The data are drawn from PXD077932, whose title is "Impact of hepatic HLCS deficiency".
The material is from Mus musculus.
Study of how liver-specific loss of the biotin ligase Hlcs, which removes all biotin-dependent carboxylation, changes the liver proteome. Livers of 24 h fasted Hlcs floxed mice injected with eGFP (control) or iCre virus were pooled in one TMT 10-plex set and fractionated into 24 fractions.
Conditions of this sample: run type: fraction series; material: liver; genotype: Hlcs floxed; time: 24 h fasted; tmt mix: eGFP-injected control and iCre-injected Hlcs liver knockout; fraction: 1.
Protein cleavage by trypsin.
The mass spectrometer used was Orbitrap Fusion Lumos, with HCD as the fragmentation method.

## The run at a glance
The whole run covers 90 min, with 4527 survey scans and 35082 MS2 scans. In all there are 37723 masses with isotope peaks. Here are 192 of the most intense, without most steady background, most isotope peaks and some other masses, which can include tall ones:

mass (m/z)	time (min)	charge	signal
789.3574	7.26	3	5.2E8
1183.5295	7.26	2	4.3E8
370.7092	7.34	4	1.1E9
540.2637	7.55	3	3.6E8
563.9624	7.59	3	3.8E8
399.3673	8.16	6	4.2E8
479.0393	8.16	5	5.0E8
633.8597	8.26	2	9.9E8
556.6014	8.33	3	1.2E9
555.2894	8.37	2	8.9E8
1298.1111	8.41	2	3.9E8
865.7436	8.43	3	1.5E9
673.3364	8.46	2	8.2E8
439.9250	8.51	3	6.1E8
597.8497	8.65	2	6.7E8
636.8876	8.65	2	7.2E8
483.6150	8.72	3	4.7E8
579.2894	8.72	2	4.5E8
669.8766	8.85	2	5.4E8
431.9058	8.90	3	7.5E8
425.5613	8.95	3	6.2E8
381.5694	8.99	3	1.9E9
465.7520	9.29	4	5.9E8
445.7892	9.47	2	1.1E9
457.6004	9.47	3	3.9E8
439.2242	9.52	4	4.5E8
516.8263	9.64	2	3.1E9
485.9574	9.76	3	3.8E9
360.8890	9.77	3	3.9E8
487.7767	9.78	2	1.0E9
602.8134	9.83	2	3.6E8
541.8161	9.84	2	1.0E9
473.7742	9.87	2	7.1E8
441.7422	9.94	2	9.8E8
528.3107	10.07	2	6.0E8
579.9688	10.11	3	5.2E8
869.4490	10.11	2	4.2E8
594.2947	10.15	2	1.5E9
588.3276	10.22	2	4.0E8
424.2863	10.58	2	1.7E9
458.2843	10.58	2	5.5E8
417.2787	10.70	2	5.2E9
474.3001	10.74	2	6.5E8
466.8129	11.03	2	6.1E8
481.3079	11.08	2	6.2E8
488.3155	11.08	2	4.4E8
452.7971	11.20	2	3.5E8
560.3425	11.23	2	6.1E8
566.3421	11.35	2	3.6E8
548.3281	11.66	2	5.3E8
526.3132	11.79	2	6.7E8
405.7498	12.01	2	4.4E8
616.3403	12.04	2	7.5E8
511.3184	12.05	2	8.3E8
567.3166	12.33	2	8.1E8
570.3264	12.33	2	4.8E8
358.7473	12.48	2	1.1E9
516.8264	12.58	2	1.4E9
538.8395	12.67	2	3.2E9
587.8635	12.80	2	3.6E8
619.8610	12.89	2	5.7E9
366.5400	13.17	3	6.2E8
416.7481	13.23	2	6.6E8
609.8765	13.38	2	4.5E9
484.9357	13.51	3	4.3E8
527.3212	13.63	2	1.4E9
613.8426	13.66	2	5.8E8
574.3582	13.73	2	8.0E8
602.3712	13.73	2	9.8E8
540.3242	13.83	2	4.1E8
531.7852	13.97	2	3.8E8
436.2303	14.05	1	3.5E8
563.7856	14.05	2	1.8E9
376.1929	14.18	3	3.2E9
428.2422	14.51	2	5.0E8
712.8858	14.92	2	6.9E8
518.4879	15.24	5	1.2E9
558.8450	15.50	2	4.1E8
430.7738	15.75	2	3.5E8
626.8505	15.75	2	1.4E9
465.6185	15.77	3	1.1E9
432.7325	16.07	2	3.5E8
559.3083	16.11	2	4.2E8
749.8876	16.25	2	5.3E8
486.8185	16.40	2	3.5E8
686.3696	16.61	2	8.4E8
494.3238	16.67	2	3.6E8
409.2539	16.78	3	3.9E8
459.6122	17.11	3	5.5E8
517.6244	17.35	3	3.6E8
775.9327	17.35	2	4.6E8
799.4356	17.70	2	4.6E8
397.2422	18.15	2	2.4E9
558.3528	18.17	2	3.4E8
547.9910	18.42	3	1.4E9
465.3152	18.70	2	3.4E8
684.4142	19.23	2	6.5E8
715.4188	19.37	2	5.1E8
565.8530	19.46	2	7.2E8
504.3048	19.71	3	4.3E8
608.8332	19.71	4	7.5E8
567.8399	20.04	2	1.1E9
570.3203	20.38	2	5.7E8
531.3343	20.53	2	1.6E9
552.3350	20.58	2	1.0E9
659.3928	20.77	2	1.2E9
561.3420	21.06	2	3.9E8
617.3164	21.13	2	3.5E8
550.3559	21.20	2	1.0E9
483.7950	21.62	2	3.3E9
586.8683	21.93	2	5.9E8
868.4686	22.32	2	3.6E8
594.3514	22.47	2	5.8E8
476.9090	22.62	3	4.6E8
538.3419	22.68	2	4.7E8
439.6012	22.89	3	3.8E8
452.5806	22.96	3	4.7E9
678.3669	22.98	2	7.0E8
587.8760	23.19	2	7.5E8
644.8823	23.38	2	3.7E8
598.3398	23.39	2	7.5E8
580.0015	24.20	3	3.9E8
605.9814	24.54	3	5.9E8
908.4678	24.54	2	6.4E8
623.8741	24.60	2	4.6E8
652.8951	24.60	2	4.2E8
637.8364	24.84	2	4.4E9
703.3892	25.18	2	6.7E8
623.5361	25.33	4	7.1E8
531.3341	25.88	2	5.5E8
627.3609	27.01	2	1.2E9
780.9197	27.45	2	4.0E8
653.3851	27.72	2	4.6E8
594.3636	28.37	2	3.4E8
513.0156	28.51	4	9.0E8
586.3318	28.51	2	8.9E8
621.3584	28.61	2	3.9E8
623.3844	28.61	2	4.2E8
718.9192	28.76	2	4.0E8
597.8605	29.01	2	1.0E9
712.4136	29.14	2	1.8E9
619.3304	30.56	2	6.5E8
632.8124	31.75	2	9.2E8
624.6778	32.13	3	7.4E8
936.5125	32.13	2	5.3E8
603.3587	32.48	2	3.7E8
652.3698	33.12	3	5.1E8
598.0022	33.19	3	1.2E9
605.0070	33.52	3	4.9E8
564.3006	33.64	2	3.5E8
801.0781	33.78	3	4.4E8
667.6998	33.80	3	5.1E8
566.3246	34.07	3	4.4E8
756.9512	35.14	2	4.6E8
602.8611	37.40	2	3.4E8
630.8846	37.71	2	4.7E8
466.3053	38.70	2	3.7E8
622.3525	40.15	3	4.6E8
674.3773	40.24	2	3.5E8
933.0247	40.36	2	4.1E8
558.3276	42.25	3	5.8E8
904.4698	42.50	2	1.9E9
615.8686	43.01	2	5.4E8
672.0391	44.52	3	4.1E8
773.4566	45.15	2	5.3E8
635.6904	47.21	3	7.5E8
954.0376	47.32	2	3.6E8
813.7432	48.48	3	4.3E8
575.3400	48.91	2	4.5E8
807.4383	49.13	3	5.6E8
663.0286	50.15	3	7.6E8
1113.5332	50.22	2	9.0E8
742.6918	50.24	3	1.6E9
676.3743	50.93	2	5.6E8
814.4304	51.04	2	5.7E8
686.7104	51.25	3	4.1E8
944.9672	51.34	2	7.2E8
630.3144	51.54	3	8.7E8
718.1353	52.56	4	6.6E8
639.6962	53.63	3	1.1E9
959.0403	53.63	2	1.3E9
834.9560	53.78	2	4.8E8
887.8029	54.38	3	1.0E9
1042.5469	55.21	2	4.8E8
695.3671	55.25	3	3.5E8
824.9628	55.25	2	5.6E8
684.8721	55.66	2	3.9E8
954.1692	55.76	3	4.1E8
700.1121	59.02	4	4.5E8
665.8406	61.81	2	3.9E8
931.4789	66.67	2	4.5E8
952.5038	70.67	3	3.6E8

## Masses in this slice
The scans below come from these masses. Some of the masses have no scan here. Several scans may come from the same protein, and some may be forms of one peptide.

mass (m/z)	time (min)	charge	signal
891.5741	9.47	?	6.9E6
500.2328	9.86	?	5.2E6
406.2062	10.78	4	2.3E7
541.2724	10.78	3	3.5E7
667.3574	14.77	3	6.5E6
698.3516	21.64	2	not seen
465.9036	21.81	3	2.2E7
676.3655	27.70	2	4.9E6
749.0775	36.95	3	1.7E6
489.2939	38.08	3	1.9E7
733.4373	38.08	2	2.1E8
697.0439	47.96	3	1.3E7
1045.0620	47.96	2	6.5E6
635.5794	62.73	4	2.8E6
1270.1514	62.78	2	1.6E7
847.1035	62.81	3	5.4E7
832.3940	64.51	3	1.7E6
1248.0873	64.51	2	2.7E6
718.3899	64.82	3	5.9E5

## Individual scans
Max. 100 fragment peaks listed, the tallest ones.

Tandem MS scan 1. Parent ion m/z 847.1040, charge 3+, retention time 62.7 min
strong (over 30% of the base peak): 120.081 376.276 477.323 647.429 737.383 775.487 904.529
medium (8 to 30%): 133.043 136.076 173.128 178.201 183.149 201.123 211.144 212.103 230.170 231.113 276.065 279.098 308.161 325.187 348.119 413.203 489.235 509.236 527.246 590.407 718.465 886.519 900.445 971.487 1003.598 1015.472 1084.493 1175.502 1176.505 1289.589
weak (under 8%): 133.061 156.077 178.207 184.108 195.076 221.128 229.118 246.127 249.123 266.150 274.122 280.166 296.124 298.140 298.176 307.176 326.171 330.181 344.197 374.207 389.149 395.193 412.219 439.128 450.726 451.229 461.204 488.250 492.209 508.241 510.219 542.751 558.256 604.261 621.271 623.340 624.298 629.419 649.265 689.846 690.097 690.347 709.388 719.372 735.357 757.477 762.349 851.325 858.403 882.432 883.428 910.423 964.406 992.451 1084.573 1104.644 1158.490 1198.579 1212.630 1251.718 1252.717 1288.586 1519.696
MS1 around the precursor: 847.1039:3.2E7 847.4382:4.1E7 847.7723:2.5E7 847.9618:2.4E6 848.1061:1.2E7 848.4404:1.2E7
Leading candidate: NPLSDPLYDC(cam)IFTVEGAGLTK(tmt)
Confidence: near certain, 99%
Marked peaks: 120.081 [imm. F], 133.043 [imm. C(cam)], 136.076 [imm. Y], 173.128 [internal-LS-CO], 183.149 [internal-PL-CO], 184.108 [a2], 195.076 [b2-NH3], 201.123 [internal-LS], 211.144 [internal-PL], 212.103 [b2], 221.128 [internal-FT-CO], 229.118 [internal-VE], 230.170 [cleaved tag], 231.113 [internal-FT-H2O], 246.127 [internal-C(cam)I-CO], 249.123 [internal-FT], 274.122 [internal-C(cam)I], 276.065 [internal-DC(cam)], 279.098 [internal-YD], 280.166 [internal-PLS-H2O], 298.176 [internal-PLS], 307.176 [b3-H2O], 308.161 [b3-NH3], 325.187 [b3], 326.171 [internal-DPL], 374.207 [internal-PLY], 376.276 [y1], 389.149 [internal-DC(cam)I], 395.193 [b4-NH3], 412.219 [b4], 413.203 [internal-PLSD], 439.128 [internal-YDC(cam)], 477.323 [y2], 489.235 [internal-DPLY], 509.236 [b5-H2O], 510.219 [b5-NH3], 527.246 [b5], 590.407 [y3], 623.340 [internal-PLSDPL], 624.298 [b6], 629.419 [y4-H2O], 647.429 [y4], 649.265 [internal-PLYDC(cam)], 709.388 [a7], 718.465 [y5], 719.372 [b7-H2O], 737.383 [b7], 757.477 [y6-H2O], 762.349 [internal-PLYDC(cam)I], 775.487 [y6], 882.432 [b8-H2O], 883.428 [b8-H2O isotope], 886.519 [y7-H2O], 900.445 [b8], 904.529 [y7], 1003.598 [y8], 1015.472 [b9], 1104.644 [y9], 1175.502 [b10], 1176.505 [b10 isotope], 1251.718 [y10], 1252.717 [y10 isotope], 1288.586 [b11]

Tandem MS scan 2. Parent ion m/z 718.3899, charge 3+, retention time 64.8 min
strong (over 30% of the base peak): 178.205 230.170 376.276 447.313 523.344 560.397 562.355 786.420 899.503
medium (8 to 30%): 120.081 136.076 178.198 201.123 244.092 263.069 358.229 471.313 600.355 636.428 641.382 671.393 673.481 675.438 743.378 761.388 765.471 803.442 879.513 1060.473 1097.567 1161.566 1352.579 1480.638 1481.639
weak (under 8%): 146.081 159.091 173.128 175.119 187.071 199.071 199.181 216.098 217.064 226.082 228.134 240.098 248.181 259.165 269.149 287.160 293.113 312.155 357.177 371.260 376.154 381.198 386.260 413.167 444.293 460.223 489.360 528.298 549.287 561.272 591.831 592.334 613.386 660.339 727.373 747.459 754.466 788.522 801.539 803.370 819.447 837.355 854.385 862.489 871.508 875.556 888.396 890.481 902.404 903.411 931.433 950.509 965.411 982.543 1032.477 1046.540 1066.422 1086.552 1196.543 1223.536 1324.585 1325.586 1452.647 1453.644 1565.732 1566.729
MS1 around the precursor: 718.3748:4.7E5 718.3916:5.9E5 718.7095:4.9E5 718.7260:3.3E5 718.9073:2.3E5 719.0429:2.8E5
Leading candidate: (tmt)-QLEADIM(ox)DINEIFK(tmt)
Confidence: near certain, 99%
Marked peaks: 120.081 [imm. F], 187.071 [internal-AD], 216.098 [internal-NE-CO], 226.082 [internal-NE-H2O], 228.134 [internal-IN], 230.170 [cleaved tag], 244.092 [internal-NE], 263.069 [internal-M(ox)D], 357.177 [internal-INE], 358.229 [b1], 376.154 [internal-DIM(ox)], 376.276 [y1], 471.313 [b2], 523.344 [y2], 600.355 [b3], 636.428 [y3], 671.393 [b4], 747.459 [y4-H2O], 765.471 [y4], 786.420 [b5], 862.489 [y5-NH3], 871.508 [a6], 879.513 [y5], 899.503 [b6], 982.543 [b7-CH4SO], 1046.540 [b7], 1097.567 [b8-CH4SO], 1161.566 [b8]

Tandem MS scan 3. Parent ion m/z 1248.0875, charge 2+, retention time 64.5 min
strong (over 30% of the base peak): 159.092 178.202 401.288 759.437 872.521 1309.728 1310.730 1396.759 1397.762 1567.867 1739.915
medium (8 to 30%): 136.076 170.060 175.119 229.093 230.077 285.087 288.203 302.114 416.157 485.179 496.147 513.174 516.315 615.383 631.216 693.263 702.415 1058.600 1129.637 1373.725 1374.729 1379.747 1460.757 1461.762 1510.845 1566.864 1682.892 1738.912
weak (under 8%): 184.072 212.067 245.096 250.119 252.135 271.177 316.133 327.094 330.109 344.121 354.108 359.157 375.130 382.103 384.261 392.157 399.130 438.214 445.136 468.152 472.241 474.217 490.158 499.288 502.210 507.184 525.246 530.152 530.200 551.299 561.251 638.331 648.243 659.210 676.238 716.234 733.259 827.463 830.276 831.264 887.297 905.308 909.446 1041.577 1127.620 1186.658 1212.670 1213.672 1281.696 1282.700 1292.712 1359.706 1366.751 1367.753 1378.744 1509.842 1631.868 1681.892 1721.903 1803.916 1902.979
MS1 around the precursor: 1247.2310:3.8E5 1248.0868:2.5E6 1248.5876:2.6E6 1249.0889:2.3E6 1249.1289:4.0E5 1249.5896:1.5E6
Leading candidate: WDNNYGDGISPM(ox)AWIGSVDILR
Confidence: near certain, 98%
Marked peaks: 136.076 [imm. Y], 159.092 [imm. W], 175.119 [y1], 230.077 [internal-GDG], 271.177 [y2-NH3], 288.203 [y2], 302.114 [b2], 316.133 [internal-PM(ox)A], 344.121 [internal-DNN], 359.157 [internal-GSVD], 384.261 [y3-NH3], 392.157 [internal-NNY], 399.130 [b3-NH3], 401.288 [y3], 416.157 [b3], 499.288 [y4-NH3], 502.210 [internal-PM(ox)AW], 507.184 [internal-DNNY], 513.174 [b4-NH3], 516.315 [y4], 530.200 [b4], 615.383 [y5], 676.238 [b5-NH3], 693.263 [b5], 702.415 [y6], 733.259 [b6-NH3], 759.437 [y7], 872.521 [y8], 905.308 [b8-NH3], 1041.577 [y9-NH3], 1058.600 [y9], 1129.637 [y10], 1212.670 [y11-CH4SO], 1213.672 [y11-CH4SO isotope], 1309.728 [y12-CH4SO], 1310.730 [y12-CH4SO isotope], 1373.725 [y12], 1374.729 [y12 isotope], 1396.759 [y13-CH4SO], 1397.762 [y13-CH4SO isotope], 1460.757 [y13], 1461.762 [y13 isotope], 1509.842 [y14-CH4SO], 1510.845 [y14-CH4SO isotope], 1566.864 [y15-CH4SO], 1567.867 [y15-CH4SO isotope], 1681.892 [y16-CH4SO], 1682.892 [y16-CH4SO isotope], 1738.912 [y17-CH4SO]

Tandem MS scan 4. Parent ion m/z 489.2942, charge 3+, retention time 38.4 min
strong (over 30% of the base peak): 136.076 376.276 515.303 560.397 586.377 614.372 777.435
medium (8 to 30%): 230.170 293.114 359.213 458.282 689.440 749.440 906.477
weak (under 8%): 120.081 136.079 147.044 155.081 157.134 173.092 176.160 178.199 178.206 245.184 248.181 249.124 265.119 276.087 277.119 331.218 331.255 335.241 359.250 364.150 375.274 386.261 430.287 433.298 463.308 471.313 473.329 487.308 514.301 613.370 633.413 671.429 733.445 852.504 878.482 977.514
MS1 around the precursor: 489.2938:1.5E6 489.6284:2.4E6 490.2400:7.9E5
Leading candidate: (tmt)-EVGVYEALK(tmt)
Confidence: near certain, 99%
Marked peaks: 136.076 [imm. Y], 230.170 [cleaved tag], 245.184 [y2²⁺], 265.119 [internal-YE-CO], 293.114 [internal-YE], 331.218 [a1], 359.213 [b1], 359.250 [y1-NH3], 364.150 [internal-YEA], 376.276 [y1], 430.287 [a2], 458.282 [b2], 487.308 [a3], 515.303 [b3], 560.397 [y3], 586.377 [a4], 614.372 [b4], 671.429 [y4-H2O], 689.440 [y4], 749.440 [a5], 777.435 [b5], 852.504 [y5], 878.482 [a6], 906.477 [b6], 977.514 [b7]

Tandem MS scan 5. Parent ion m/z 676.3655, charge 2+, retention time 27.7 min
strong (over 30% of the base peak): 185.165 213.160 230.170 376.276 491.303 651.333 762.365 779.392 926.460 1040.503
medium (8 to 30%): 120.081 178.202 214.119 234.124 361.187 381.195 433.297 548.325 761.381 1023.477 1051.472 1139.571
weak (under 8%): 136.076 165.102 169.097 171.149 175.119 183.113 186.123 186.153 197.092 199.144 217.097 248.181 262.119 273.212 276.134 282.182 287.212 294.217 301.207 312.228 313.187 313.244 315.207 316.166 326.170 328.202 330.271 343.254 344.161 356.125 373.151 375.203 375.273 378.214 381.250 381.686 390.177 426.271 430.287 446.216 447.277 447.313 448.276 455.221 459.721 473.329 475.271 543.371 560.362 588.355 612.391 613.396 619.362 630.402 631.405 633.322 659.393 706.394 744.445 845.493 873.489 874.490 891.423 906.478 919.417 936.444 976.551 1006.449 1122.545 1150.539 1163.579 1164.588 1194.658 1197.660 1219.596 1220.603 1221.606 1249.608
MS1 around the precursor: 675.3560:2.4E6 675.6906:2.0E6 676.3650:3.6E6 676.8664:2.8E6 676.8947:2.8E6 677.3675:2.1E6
Leading candidate: LVVNFQC(cam)DK(tmt)
Confidence: near certain, 99%
Marked peaks: 120.081 [imm. F], 171.149 [internal-VV-CO], 185.165 [a2], 186.123 [internal-VN-CO], 199.144 [internal-VV], 213.160 [b2], 214.119 [internal-VN], 230.170 [cleaved tag], 234.124 [internal-NF-CO], 262.119 [internal-NF], 276.134 [internal-FQ], 294.217 [b3-H2O], 312.228 [b3], 313.187 [internal-VVN], 361.187 [internal-VNF], 376.276 [y1], 381.195 [y4-H2O²⁺], 381.686 [y4-NH3²⁺], 390.177 [internal-NFQ], 426.271 [b4], 455.221 [y5-NH3²⁺], 491.303 [y2], 633.322 [y3-H2O], 651.333 [y3], 761.381 [y4-H2O], 762.365 [y4-NH3], 779.392 [y4], 926.460 [y5], 1023.477 [y6-NH3], 1040.503 [y6], 1122.545 [y7-NH3], 1139.571 [y7], 1221.606 [y8-NH3]

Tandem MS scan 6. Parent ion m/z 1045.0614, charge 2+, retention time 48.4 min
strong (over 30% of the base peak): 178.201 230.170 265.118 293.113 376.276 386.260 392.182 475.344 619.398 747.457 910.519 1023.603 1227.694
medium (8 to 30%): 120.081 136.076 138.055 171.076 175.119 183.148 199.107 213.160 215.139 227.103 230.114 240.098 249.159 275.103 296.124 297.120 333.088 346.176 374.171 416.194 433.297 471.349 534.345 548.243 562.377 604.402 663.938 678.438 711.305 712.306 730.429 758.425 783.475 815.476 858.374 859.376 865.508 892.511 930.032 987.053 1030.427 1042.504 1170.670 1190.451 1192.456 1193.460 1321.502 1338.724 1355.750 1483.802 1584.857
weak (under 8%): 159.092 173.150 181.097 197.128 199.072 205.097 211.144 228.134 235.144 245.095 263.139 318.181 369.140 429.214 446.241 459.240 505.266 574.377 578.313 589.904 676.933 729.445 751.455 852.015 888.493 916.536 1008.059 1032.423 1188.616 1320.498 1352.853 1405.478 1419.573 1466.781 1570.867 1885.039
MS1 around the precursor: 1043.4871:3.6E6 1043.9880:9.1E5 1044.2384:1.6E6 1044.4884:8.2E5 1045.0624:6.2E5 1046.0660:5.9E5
Leading candidate: EYVLTQQGFIYQGSVK(tmt)
Confidence: near certain, 99%
Marked peaks: 120.081 [imm. F], 136.076 [imm. Y], 197.128 [internal-LT-H2O], 205.097 [internal-GF], 213.160 [internal-VL], 215.139 [internal-LT], 230.114 [internal-TQ], 230.170 [cleaved tag], 235.144 [internal-YV-CO], 263.139 [internal-YV], 265.118 [a2], 275.103 [b2-H2O], 293.113 [b2], 318.181 [internal-GFI], 374.171 [b3-H2O], 376.276 [y1], 392.182 [b3], 446.241 [internal-QGFI], 475.344 [y2], 505.266 [b4], 562.377 [y3], 619.398 [y4], 729.445 [y5-H2O], 730.429 [y5-NH3], 747.457 [y5], 892.511 [y6-H2O], 910.519 [y6], 1023.603 [y7], 1170.670 [y8], 1227.694 [y9], 1338.724 [y10-NH3], 1355.750 [y10], 1466.781 [y11-NH3], 1483.802 [y11], 1584.857 [y12]

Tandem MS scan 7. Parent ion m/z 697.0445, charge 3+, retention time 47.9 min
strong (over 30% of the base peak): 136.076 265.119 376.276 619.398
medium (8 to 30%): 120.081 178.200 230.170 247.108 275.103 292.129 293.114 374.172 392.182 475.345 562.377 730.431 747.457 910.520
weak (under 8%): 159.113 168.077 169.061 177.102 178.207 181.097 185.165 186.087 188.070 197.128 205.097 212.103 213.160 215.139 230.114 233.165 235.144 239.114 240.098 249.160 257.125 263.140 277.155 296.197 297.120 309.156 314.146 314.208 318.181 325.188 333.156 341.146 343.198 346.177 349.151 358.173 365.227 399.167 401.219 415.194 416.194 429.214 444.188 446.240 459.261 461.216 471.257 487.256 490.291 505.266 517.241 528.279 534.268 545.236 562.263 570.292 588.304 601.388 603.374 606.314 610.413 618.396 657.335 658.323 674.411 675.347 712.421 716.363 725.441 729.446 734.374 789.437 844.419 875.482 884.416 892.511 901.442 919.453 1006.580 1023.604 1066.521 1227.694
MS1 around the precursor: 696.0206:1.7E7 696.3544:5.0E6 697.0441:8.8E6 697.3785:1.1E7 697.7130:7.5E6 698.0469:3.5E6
Same neutral mass as scan 6, at another charge and at about the same time. Recurring here: that scan's y1, y2, y3, y4, y5, y6, y7 and y9.
Leading candidate: EYVLTQQGFIYQGSVK(tmt)
Confidence: near certain, 99%
Marked peaks: 120.081 [imm. F], 136.076 [imm. Y], 177.102 [internal-GF-CO], 185.165 [internal-VL-CO], 186.087 [internal-QG], 197.128 [internal-LT-H2O], 205.097 [internal-GF], 212.103 [internal-TQ-H2O], 213.160 [internal-VL], 215.139 [internal-LT], 230.114 [internal-TQ], 230.170 [cleaved tag], 235.144 [internal-YV-CO], 249.160 [internal-IY-CO], 257.125 [internal-QQ], 263.140 [internal-YV], 265.119 [a2], 275.103 [b2-H2O], 277.155 [internal-IY], 292.129 [internal-YQ], 293.114 [b2], 296.197 [internal-VLT-H2O], 314.146 [internal-QQG], 314.208 [internal-VLT], 318.181 [internal-GFI], 325.188 [internal-LTQ-H2O], 333.156 [internal-QGF], 343.198 [internal-LTQ], 349.151 [internal-YQG], 358.173 [internal-TQQ], 365.227 [y5-H2O²⁺], 374.172 [b3-H2O], 376.276 [y1], 392.182 [b3], 415.194 [internal-TQQG], 446.240 [internal-QGFI], 461.216 [internal-QQGF], 471.257 [internal-LTQQ], 475.345 [y2], 487.256 [b4-H2O], 505.266 [b4], 562.377 [y3], 588.304 [b5-H2O], 601.388 [y4-H2O], 606.314 [b5], 619.398 [y4], 716.363 [b6-H2O], 729.446 [y5-H2O], 730.431 [y5-NH3], 734.374 [b6], 747.457 [y5], 844.419 [b7-H2O], 892.511 [y6-H2O], 901.442 [b8-H2O], 910.520 [y6], 919.453 [b8], 1006.580 [y7-NH3], 1023.604 [y7], 1066.521 [b9], 1227.694 [y9]

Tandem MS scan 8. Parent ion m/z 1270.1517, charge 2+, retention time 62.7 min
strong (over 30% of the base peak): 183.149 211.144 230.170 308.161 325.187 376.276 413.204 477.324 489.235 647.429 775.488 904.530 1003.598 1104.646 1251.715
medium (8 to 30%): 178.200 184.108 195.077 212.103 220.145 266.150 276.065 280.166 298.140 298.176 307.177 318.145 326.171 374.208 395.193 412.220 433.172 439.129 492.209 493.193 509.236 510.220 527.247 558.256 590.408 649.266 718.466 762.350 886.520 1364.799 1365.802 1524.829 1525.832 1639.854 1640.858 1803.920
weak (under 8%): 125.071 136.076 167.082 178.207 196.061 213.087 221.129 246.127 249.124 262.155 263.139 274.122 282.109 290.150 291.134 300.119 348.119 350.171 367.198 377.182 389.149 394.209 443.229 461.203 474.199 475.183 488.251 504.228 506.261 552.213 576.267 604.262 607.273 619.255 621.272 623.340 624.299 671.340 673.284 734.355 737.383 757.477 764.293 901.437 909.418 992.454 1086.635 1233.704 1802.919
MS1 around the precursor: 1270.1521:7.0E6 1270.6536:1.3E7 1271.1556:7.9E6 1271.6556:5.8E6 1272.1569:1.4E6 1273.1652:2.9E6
The same neutral mass as scan 1, at another charge and at about the same time. The peaks in common include scan 1's y3, y4, y5, y6, y7, y8, y9 and y10.
Leading candidate: NPLSDPLYDC(cam)IFTVEGAGLTK(tmt)
Confidence: near certain, 99%
Marked peaks: 136.076 [imm. Y], 183.149 [internal-PL-CO], 184.108 [a2], 195.077 [b2-NH3], 211.144 [internal-PL], 212.103 [b2], 213.087 [internal-DP], 221.129 [internal-FT-CO], 230.170 [cleaved tag], 246.127 [internal-C(cam)I-CO], 249.124 [internal-FT], 274.122 [internal-C(cam)I], 276.065 [internal-DC(cam)], 280.166 [internal-PLS-H2O], 282.109 [internal-SDP-H2O], 298.176 [internal-PLS], 300.119 [internal-SDP], 307.177 [b3-H2O], 308.161 [b3-NH3], 325.187 [b3], 326.171 [internal-DPL], 374.208 [internal-PLY], 376.276 [y1], 389.149 [internal-DC(cam)I], 394.209 [b4-H2O], 395.193 [b4-NH3], 412.220 [b4], 413.204 [internal-PLSD], 439.129 [internal-YDC(cam)], 477.324 [y2], 489.235 [internal-DPLY], 509.236 [b5-H2O], 510.220 [b5-NH3], 527.247 [b5], 552.213 [internal-LYDC(cam)], 590.408 [y3], 607.273 [b6-NH3], 623.340 [internal-PLSDPL], 624.299 [b6], 647.429 [y4], 649.266 [internal-PLYDC(cam)], 718.466 [y5], 737.383 [b7], 757.477 [y6-H2O], 762.350 [internal-PLYDC(cam)I], 775.488 [y6], 886.520 [y7-H2O], 904.530 [y7], 1003.598 [y8], 1086.635 [y9-H2O], 1104.646 [y9], 1233.704 [y10-H2O], 1251.715 [y10], 1364.799 [y11], 1365.802 [y11 isotope], 1524.829 [y12], 1525.832 [y12 isotope], 1639.854 [y13], 1640.858 [y13 isotope], 1802.919 [y14], 1803.920 [y14 isotope]

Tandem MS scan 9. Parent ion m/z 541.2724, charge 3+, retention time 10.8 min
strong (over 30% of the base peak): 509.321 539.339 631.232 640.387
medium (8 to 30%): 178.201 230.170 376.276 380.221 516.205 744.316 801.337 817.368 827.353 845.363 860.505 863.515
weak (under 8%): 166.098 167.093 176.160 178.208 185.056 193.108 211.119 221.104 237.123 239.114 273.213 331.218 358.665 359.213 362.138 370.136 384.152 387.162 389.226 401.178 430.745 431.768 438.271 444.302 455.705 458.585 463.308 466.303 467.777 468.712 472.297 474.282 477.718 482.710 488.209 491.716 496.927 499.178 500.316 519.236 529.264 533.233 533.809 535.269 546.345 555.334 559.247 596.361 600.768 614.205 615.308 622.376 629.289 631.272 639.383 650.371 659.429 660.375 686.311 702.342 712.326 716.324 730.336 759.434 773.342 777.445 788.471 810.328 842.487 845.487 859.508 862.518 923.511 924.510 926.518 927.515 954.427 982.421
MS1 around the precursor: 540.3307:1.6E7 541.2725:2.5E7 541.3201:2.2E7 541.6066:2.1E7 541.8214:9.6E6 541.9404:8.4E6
Leading candidate: DDREDITHTYK(tmt)
Confidence: near certain, 99%
Marked peaks: 211.119 [internal-TH-CO], 221.104 [internal-TH-H2O], 230.170 [cleaved tag], 239.114 [internal-TH], 370.136 [b3-NH3], 376.276 [y1], 380.221 [y4-H2O²⁺], 387.162 [b3], 389.226 [y4²⁺], 401.178 [internal-DRE], 430.745 [y5-H2O²⁺], 482.710 [b8-H2O²⁺], 488.209 [a4], 491.716 [b8²⁺], 499.178 [b4-NH3], 516.205 [b4], 533.233 [b9-H2O²⁺], 535.269 [prec-H2O³⁺], 539.339 [y2], 614.205 [b5-NH3], 622.376 [y3-H2O], 631.232 [b5], 640.387 [y3], 716.324 [a6], 744.316 [b6], 759.434 [y4-H2O], 777.445 [y4], 817.368 [a7], 827.353 [b7-H2O], 845.363 [b7], 954.427 [a8], 982.421 [b8]

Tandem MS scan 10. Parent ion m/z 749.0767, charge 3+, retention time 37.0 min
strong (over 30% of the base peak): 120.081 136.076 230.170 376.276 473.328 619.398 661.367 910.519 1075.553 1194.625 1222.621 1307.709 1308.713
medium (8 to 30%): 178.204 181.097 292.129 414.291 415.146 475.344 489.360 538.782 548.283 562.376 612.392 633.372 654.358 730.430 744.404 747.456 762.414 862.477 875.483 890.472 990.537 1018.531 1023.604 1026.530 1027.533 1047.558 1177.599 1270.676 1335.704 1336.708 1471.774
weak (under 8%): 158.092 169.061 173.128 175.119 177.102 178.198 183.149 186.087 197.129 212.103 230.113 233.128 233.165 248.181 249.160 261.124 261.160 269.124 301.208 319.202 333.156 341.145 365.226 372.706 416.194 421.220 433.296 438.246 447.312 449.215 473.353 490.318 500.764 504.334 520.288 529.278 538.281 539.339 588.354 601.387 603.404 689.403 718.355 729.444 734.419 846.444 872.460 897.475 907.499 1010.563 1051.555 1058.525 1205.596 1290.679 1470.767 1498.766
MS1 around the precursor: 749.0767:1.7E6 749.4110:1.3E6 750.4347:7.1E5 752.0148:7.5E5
Relative to scan 7, this peptide measures about 156.10 Da heavier. Recurring here: that scan's y1, y2, y3, y4, y5, y6 and y7. Shifted by that mass: scan 7's b2 to 449.215 (b3 here), b3 to 548.283 (b4 here), b4 to 661.367 (b5 here), b5 to 762.414 (b6 here), b6 to 890.472 (b7 here).
Leading candidate: REYVLTQQGFIYQGSVK(tmt)
Confidence: near certain, 99%
Marked peaks: 120.081 [imm. F], 136.076 [imm. Y], 158.092 [internal-QG-CO], 186.087 [internal-QG], 212.103 [internal-TQ-H2O], 230.113 [internal-TQ], 230.170 [cleaved tag], 233.165 [internal-FI-CO], 261.160 [internal-FI], 269.124 [b2-NH3], 292.129 [internal-YQ], 333.156 [internal-QGF], 365.226 [y5-H2O²⁺], 372.706 [b6-H2O²⁺], 376.276 [y1], 421.220 [a3], 449.215 [b3], 475.344 [y2], 500.764 [b8-H2O²⁺], 520.288 [a4], 529.278 [b9-H2O²⁺], 538.281 [b9²⁺], 538.782 [b9²⁺ isotope], 548.283 [b4], 562.376 [y3], 601.387 [y4-H2O], 619.398 [y4], 633.372 [a5], 661.367 [b5], 729.444 [y5-H2O], 730.430 [y5-NH3], 734.419 [a6], 744.404 [b6-H2O], 747.456 [y5], 762.414 [b6], 862.477 [a7], 872.460 [b7-H2O], 890.472 [b7], 910.519 [y6], 990.537 [a8], 1018.531 [b8], 1023.604 [y7], 1047.558 [a9], 1058.525 [b9-NH3], 1075.553 [b9], 1194.625 [a10], 1205.596 [b10-NH3], 1222.621 [b10], 1307.709 [a11], 1308.713 [a11 isotope], 1335.704 [b11], 1336.708 [b11 isotope], 1470.767 [a12], 1471.774 [a12 isotope], 1498.766 [b12]

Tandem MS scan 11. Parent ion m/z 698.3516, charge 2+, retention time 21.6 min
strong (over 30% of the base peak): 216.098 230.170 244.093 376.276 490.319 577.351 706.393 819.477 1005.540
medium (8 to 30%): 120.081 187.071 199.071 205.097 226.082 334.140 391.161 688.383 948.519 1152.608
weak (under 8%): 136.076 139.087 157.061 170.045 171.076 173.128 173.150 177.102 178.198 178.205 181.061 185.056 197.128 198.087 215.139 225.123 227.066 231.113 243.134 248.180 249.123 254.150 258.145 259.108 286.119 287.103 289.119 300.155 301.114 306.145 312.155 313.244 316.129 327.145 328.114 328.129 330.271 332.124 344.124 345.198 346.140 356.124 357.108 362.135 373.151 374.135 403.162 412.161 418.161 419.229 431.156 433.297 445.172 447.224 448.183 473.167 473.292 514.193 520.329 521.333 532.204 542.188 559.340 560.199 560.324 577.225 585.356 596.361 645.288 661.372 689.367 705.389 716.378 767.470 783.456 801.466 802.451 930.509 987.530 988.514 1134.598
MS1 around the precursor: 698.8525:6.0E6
Leading candidate: NEFGELESNK(tmt)
Confidence: near certain, 99%
Marked peaks: 120.081 [imm. F], 177.102 [internal-FG-CO], 187.071 [internal-GE], 205.097 [internal-FG], 215.139 [internal-EL-CO], 216.098 [a2], 225.123 [internal-EL-H2O], 226.082 [b2-H2O], 227.066 [b2-NH3], 230.170 [cleaved tag], 243.134 [internal-EL], 244.093 [b2], 300.155 [internal-GEL], 316.129 [internal-EFG-H2O], 334.140 [internal-EFG], 373.151 [b3-H2O], 374.135 [b3-NH3], 376.276 [y1], 391.161 [b3], 431.156 [b4-NH3], 447.224 [internal-FGEL], 448.183 [b4], 473.292 [y2-NH3], 490.319 [y2], 559.340 [y3-H2O], 560.199 [b5-NH3], 560.324 [y3-NH3], 577.225 [b5], 577.351 [y3], 688.383 [y4-H2O], 689.367 [y4-NH3], 706.393 [y4], 801.466 [y5-H2O], 802.451 [y5-NH3], 819.477 [y5], 930.509 [y6-H2O], 948.519 [y6], 987.530 [y7-H2O], 988.514 [y7-NH3], 1005.540 [y7], 1134.598 [y8-H2O], 1152.608 [y8]

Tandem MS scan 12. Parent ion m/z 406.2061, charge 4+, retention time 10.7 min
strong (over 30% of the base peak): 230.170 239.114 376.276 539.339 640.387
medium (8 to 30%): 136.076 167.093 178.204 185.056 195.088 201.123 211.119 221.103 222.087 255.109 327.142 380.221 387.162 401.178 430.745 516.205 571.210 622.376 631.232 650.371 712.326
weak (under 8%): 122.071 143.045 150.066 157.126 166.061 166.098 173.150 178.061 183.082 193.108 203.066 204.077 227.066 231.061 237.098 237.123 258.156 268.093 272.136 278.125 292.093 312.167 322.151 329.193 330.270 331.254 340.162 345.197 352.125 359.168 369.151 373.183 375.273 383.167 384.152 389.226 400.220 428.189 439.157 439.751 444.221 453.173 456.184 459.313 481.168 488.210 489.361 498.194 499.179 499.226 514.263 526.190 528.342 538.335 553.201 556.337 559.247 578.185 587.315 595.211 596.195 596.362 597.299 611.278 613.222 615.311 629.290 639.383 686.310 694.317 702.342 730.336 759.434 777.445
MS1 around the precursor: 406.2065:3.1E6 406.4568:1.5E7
The same neutral mass as scan 9, in a different charge state and at about the same time. The peaks in common include scan 9's b3, b4, b5, y1, y2, y3, y4 and y4²⁺.
Leading candidate: DDREDITHTYK(tmt)
Confidence: near certain, 99%
Marked peaks: 136.076 [imm. Y], 203.066 [a2], 211.119 [internal-TH-CO], 221.103 [internal-TH-H2O], 230.170 [cleaved tag], 231.061 [b2], 239.114 [internal-TH], 272.136 [internal-DR], 322.151 [internal-THT-H2O], 340.162 [internal-THT], 359.168 [a3], 369.151 [b3-H2O], 376.276 [y1], 380.221 [y4-H2O²⁺], 383.167 [internal-DRE-H2O], 387.162 [b3], 389.226 [y4²⁺], 401.178 [internal-DRE], 430.745 [y5-H2O²⁺], 439.751 [y5²⁺], 488.210 [a4], 498.194 [b4-H2O], 499.179 [b4-NH3], 514.263 [internal-REDI], 516.205 [b4], 539.339 [y2], 613.222 [b5-H2O], 622.376 [y3-H2O], 631.232 [b5], 640.387 [y3], 759.434 [y4-H2O], 777.445 [y4]

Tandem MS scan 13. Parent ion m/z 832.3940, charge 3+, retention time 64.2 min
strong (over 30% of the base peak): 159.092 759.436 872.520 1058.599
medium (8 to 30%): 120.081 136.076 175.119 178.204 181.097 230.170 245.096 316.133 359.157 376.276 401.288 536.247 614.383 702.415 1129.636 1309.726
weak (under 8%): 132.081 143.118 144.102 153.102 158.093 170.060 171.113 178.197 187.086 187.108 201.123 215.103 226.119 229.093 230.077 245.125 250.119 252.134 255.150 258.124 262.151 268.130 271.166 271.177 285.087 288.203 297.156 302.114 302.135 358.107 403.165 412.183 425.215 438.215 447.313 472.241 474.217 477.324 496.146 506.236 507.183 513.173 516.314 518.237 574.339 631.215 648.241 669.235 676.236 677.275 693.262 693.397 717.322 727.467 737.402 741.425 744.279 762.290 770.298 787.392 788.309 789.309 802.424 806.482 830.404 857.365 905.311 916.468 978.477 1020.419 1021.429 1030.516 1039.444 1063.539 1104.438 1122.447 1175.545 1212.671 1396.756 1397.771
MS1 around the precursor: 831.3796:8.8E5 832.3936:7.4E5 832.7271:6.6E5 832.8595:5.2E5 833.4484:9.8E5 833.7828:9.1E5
Same neutral mass as scan 3, in a different charge state and at about the same time. Recurring here: that scan's y2, y3, y4, y6, y7, y8, y9 and y10.
Leading candidate: WDNNYGDGISPM(ox)AWIGSVDILR
Confidence: near certain, 98%
Marked peaks: 136.076 [imm. Y], 143.118 [internal-GI-CO], 158.093 [y1-NH3], 159.092 [imm. W], 171.113 [internal-GI], 175.119 [y1], 187.108 [internal-SV], 201.123 [internal-IS], 215.103 [internal-VD], 229.093 [internal-NN], 230.077 [internal-DN], 245.096 [internal-PM(ox)], 258.124 [internal-AW], 271.177 [y2-NH3], 288.203 [y2], 302.114 [b2], 302.135 [internal-SVD], 316.133 [internal-PM(ox)A], 359.157 [internal-GSVD], 401.288 [y3], 403.165 [internal-SPM(ox)A], 507.183 [internal-DNNY], 513.173 [b4-NH3], 516.314 [y4], 676.236 [b5-NH3], 693.262 [b5], 702.415 [y6], 741.425 [y7-H2O], 759.436 [y7], 872.520 [y8], 905.311 [b8-NH3], 1058.599 [y9], 1104.438 [b10-H2O], 1122.447 [b10], 1129.636 [y10], 1212.671 [y11-CH4SO], 1309.726 [y12-CH4SO], 1396.756 [y13-CH4SO], 1397.771 [y13-CH4SO isotope]

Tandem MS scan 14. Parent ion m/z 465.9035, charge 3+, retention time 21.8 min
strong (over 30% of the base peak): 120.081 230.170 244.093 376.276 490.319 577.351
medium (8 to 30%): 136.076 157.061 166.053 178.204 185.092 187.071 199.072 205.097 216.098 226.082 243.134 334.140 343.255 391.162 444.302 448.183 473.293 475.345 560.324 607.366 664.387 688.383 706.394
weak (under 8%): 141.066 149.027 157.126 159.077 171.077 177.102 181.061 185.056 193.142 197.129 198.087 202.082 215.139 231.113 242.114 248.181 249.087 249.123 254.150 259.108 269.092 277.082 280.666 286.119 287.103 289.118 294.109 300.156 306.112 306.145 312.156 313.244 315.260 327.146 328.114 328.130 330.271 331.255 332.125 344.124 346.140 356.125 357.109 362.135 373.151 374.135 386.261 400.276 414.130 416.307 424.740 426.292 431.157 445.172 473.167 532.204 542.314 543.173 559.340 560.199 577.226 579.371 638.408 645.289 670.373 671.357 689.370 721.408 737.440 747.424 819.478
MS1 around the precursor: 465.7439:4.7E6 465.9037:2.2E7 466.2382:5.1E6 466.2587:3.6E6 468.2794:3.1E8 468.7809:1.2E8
Same neutral mass as scan 11, at another charge and at about the same time. The peaks in common include scan 11's b3, b4, b5, y1, y2, y3, y4 and y5.
Leading candidate: NEFGELESNK(tmt)
Confidence: near certain, 99%
Marked peaks: 120.081 [imm. F], 159.077 [internal-GE-CO], 177.102 [internal-FG-CO], 187.071 [internal-GE], 202.082 [internal-SN], 205.097 [internal-FG], 215.139 [internal-EL-CO], 216.098 [a2], 226.082 [b2-H2O], 230.170 [cleaved tag], 243.134 [internal-EL], 244.093 [b2], 280.666 [y3-NH3²⁺], 300.156 [internal-GEL], 334.140 [internal-EFG], 373.151 [b3-H2O], 374.135 [b3-NH3], 376.276 [y1], 391.162 [b3], 431.157 [b4-NH3], 448.183 [b4], 473.293 [y2-NH3], 490.319 [y2], 559.340 [y3-H2O], 560.199 [b5-NH3], 560.324 [y3-NH3], 577.226 [b5], 577.351 [y3], 688.383 [y4-H2O], 689.370 [y4-NH3], 706.394 [y4], 819.478 [y5]

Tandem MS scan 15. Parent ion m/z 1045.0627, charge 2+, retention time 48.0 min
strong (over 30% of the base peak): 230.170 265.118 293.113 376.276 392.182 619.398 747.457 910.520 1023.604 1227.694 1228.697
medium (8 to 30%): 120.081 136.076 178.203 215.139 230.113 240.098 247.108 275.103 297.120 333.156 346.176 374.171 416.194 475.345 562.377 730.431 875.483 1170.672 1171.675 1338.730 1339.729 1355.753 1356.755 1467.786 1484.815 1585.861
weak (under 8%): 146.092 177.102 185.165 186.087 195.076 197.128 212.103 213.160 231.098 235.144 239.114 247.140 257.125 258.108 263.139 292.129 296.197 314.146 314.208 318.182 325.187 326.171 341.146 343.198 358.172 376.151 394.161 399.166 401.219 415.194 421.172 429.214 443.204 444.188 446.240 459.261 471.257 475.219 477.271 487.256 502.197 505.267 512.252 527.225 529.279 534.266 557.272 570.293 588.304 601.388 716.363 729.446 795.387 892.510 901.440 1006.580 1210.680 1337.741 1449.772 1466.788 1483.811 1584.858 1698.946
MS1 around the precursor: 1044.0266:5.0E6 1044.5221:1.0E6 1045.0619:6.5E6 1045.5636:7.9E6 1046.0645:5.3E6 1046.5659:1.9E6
The same neutral mass as scan 7, in a different charge state and at about the same time. Recurring here: scan 7's y1, y2, y3, y4, y5, y6, y7 and y9.
Leading candidate: EYVLTQQGFIYQGSVK(tmt)
Confidence: near certain, 99%
Marked peaks: 120.081 [imm. F], 136.076 [imm. Y], 185.165 [internal-VL-CO], 186.087 [internal-QG], 197.128 [internal-LT-H2O], 212.103 [internal-TQ-H2O], 213.160 [internal-VL], 215.139 [internal-LT], 230.113 [internal-TQ], 230.170 [cleaved tag], 235.144 [internal-YV-CO], 257.125 [internal-QQ], 263.139 [internal-YV], 265.118 [a2], 275.103 [b2-H2O], 292.129 [internal-YQ], 293.113 [b2], 296.197 [internal-VLT-H2O], 314.146 [internal-QQG], 314.208 [internal-VLT], 318.182 [internal-GFI], 325.187 [internal-LTQ-H2O], 333.156 [internal-QGF], 343.198 [internal-LTQ], 358.172 [internal-TQQ], 374.171 [b3-H2O], 376.276 [y1], 392.182 [b3], 415.194 [internal-TQQG], 446.240 [internal-QGFI], 471.257 [internal-LTQQ], 475.345 [y2], 477.271 [a4], 487.256 [b4-H2O], 505.267 [b4], 562.377 [y3], 588.304 [b5-H2O], 601.388 [y4-H2O], 619.398 [y4], 716.363 [b6-H2O], 729.446 [y5-H2O], 730.431 [y5-NH3], 747.457 [y5], 892.510 [y6-H2O], 901.440 [b8-H2O], 910.520 [y6], 1006.580 [y7-NH3], 1023.604 [y7], 1170.672 [y8], 1171.675 [y8 isotope], 1227.694 [y9], 1228.697 [y9 isotope], 1337.741 [y10-H2O], 1338.730 [y10-NH3], 1339.729 [y10-NH3 isotope], 1355.753 [y10], 1466.788 [y11-NH3], 1467.786 [y11-NH3 isotope], 1483.811 [y11], 1584.858 [y12]

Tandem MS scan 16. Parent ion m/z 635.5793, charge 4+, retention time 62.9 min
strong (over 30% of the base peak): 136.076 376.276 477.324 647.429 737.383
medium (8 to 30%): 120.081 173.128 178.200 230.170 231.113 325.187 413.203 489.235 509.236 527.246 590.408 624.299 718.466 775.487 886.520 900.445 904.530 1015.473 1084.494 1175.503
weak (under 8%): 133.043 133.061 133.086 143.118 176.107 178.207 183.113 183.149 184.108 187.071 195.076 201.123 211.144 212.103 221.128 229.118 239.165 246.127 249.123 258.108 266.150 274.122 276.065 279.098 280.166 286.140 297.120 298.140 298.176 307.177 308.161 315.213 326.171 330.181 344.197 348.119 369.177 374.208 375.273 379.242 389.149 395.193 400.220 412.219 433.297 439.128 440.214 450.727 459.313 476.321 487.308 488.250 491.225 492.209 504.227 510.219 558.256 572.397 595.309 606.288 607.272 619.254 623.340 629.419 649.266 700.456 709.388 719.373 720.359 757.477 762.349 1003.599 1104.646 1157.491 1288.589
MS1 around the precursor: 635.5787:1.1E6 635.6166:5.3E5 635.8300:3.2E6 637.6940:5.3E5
Same neutral mass as scan 8, in a different charge state and at about the same time. The peaks in common include scan 8's y2, y3, y4, y5, y6, y7, y8 and y9.
Leading candidate: NPLSDPLYDC(cam)IFTVEGAGLTK(tmt)
Confidence: near certain, 99%
Marked peaks: 120.081 [imm. F], 133.043 [imm. C(cam)], 136.076 [imm. Y], 173.128 [internal-LS-CO], 183.113 [internal-LS-H2O], 183.149 [internal-PL-CO], 184.108 [a2], 187.071 [internal-EG], 195.076 [b2-NH3], 201.123 [internal-LS], 211.144 [internal-PL], 212.103 [b2], 221.128 [internal-FT-CO], 229.118 [internal-VE], 230.170 [cleaved tag], 231.113 [internal-FT-H2O], 239.165 [y2²⁺], 246.127 [internal-C(cam)I-CO], 249.123 [internal-FT], 258.108 [internal-EGA], 274.122 [internal-C(cam)I], 276.065 [internal-DC(cam)], 279.098 [internal-YD], 280.166 [internal-PLS-H2O], 286.140 [internal-VEG], 298.176 [internal-PLS], 307.177 [b3-H2O], 308.161 [b3-NH3], 315.213 [y4-H2O²⁺], 325.187 [b3], 326.171 [internal-DPL], 374.208 [internal-PLY], 376.276 [y1], 379.242 [y6-H2O²⁺], 389.149 [internal-DC(cam)I], 395.193 [b4-NH3], 412.219 [b4], 413.203 [internal-PLSD], 439.128 [internal-YDC(cam)], 459.313 [y2-H2O], 477.324 [y2], 489.235 [internal-DPLY], 509.236 [b5-H2O], 510.219 [b5-NH3], 527.246 [b5], 572.397 [y3-H2O], 590.408 [y3], 606.288 [b6-H2O], 607.272 [b6-NH3], 623.340 [internal-PLSDPL], 624.299 [b6], 629.419 [y4-H2O], 647.429 [y4], 649.266 [internal-PLYDC(cam)], 700.456 [y5-H2O], 709.388 [a7], 718.466 [y5], 719.373 [b7-H2O], 720.359 [b7-NH3], 737.383 [b7], 757.477 [y6-H2O], 762.349 [internal-PLYDC(cam)I], 775.487 [y6], 886.520 [y7-H2O], 900.445 [b8], 904.530 [y7], 1003.599 [y8], 1015.473 [b9], 1104.646 [y9], 1157.491 [b10-H2O], 1175.503 [b10], 1288.589 [b11]

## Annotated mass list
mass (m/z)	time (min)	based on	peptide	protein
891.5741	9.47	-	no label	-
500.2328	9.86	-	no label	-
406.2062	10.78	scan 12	DDREDITHTYK(tmt)	Tgm2
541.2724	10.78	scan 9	DDREDITHTYK(tmt)	Tgm2
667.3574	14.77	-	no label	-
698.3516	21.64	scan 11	NEFGELESNK(tmt)	Tgm2
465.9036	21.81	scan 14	NEFGELESNK(tmt)	Tgm2
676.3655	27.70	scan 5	LVVNFQC(cam)DK(tmt)	Tgm2
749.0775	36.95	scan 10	REYVLTQQGFIYQGSVK(tmt)	Tgm2
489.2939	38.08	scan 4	(tmt)-EVGVYEALK(tmt)	Mdh1
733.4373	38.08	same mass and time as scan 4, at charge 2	(tmt)-EVGVYEALK(tmt)	Mdh1
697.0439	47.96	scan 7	EYVLTQQGFIYQGSVK(tmt)	Tgm2
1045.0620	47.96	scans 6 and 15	EYVLTQQGFIYQGSVK(tmt)	Tgm2
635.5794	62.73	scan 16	NPLSDPLYDC(cam)IFTVEGAGLTK(tmt)	Tgm2
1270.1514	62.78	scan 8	NPLSDPLYDC(cam)IFTVEGAGLTK(tmt)	Tgm2
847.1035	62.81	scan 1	NPLSDPLYDC(cam)IFTVEGAGLTK(tmt)	Tgm2
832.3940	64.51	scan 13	WDNNYGDGISPM(ox)AWIGSVDILR	Tgm2
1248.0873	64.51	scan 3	WDNNYGDGISPM(ox)AWIGSVDILR	Tgm2
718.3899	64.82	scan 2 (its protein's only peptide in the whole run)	(tmt)-QLEADIM(ox)DINEIFK(tmt)	Stx7 (rests on one peptide)

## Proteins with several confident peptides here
- Scans 1, 3, 5, 6, 7, 8, 9, 10, 11, 12, 13, 14, 15 and 16: 7 peptides of Protein-glutamine gamma-glutamyltransferase 2 (Tgm2, P21981). These scans cover residues 157-173, 241-262, 318-327, 434-444, 610-630 and 663-671 of its 686 residues.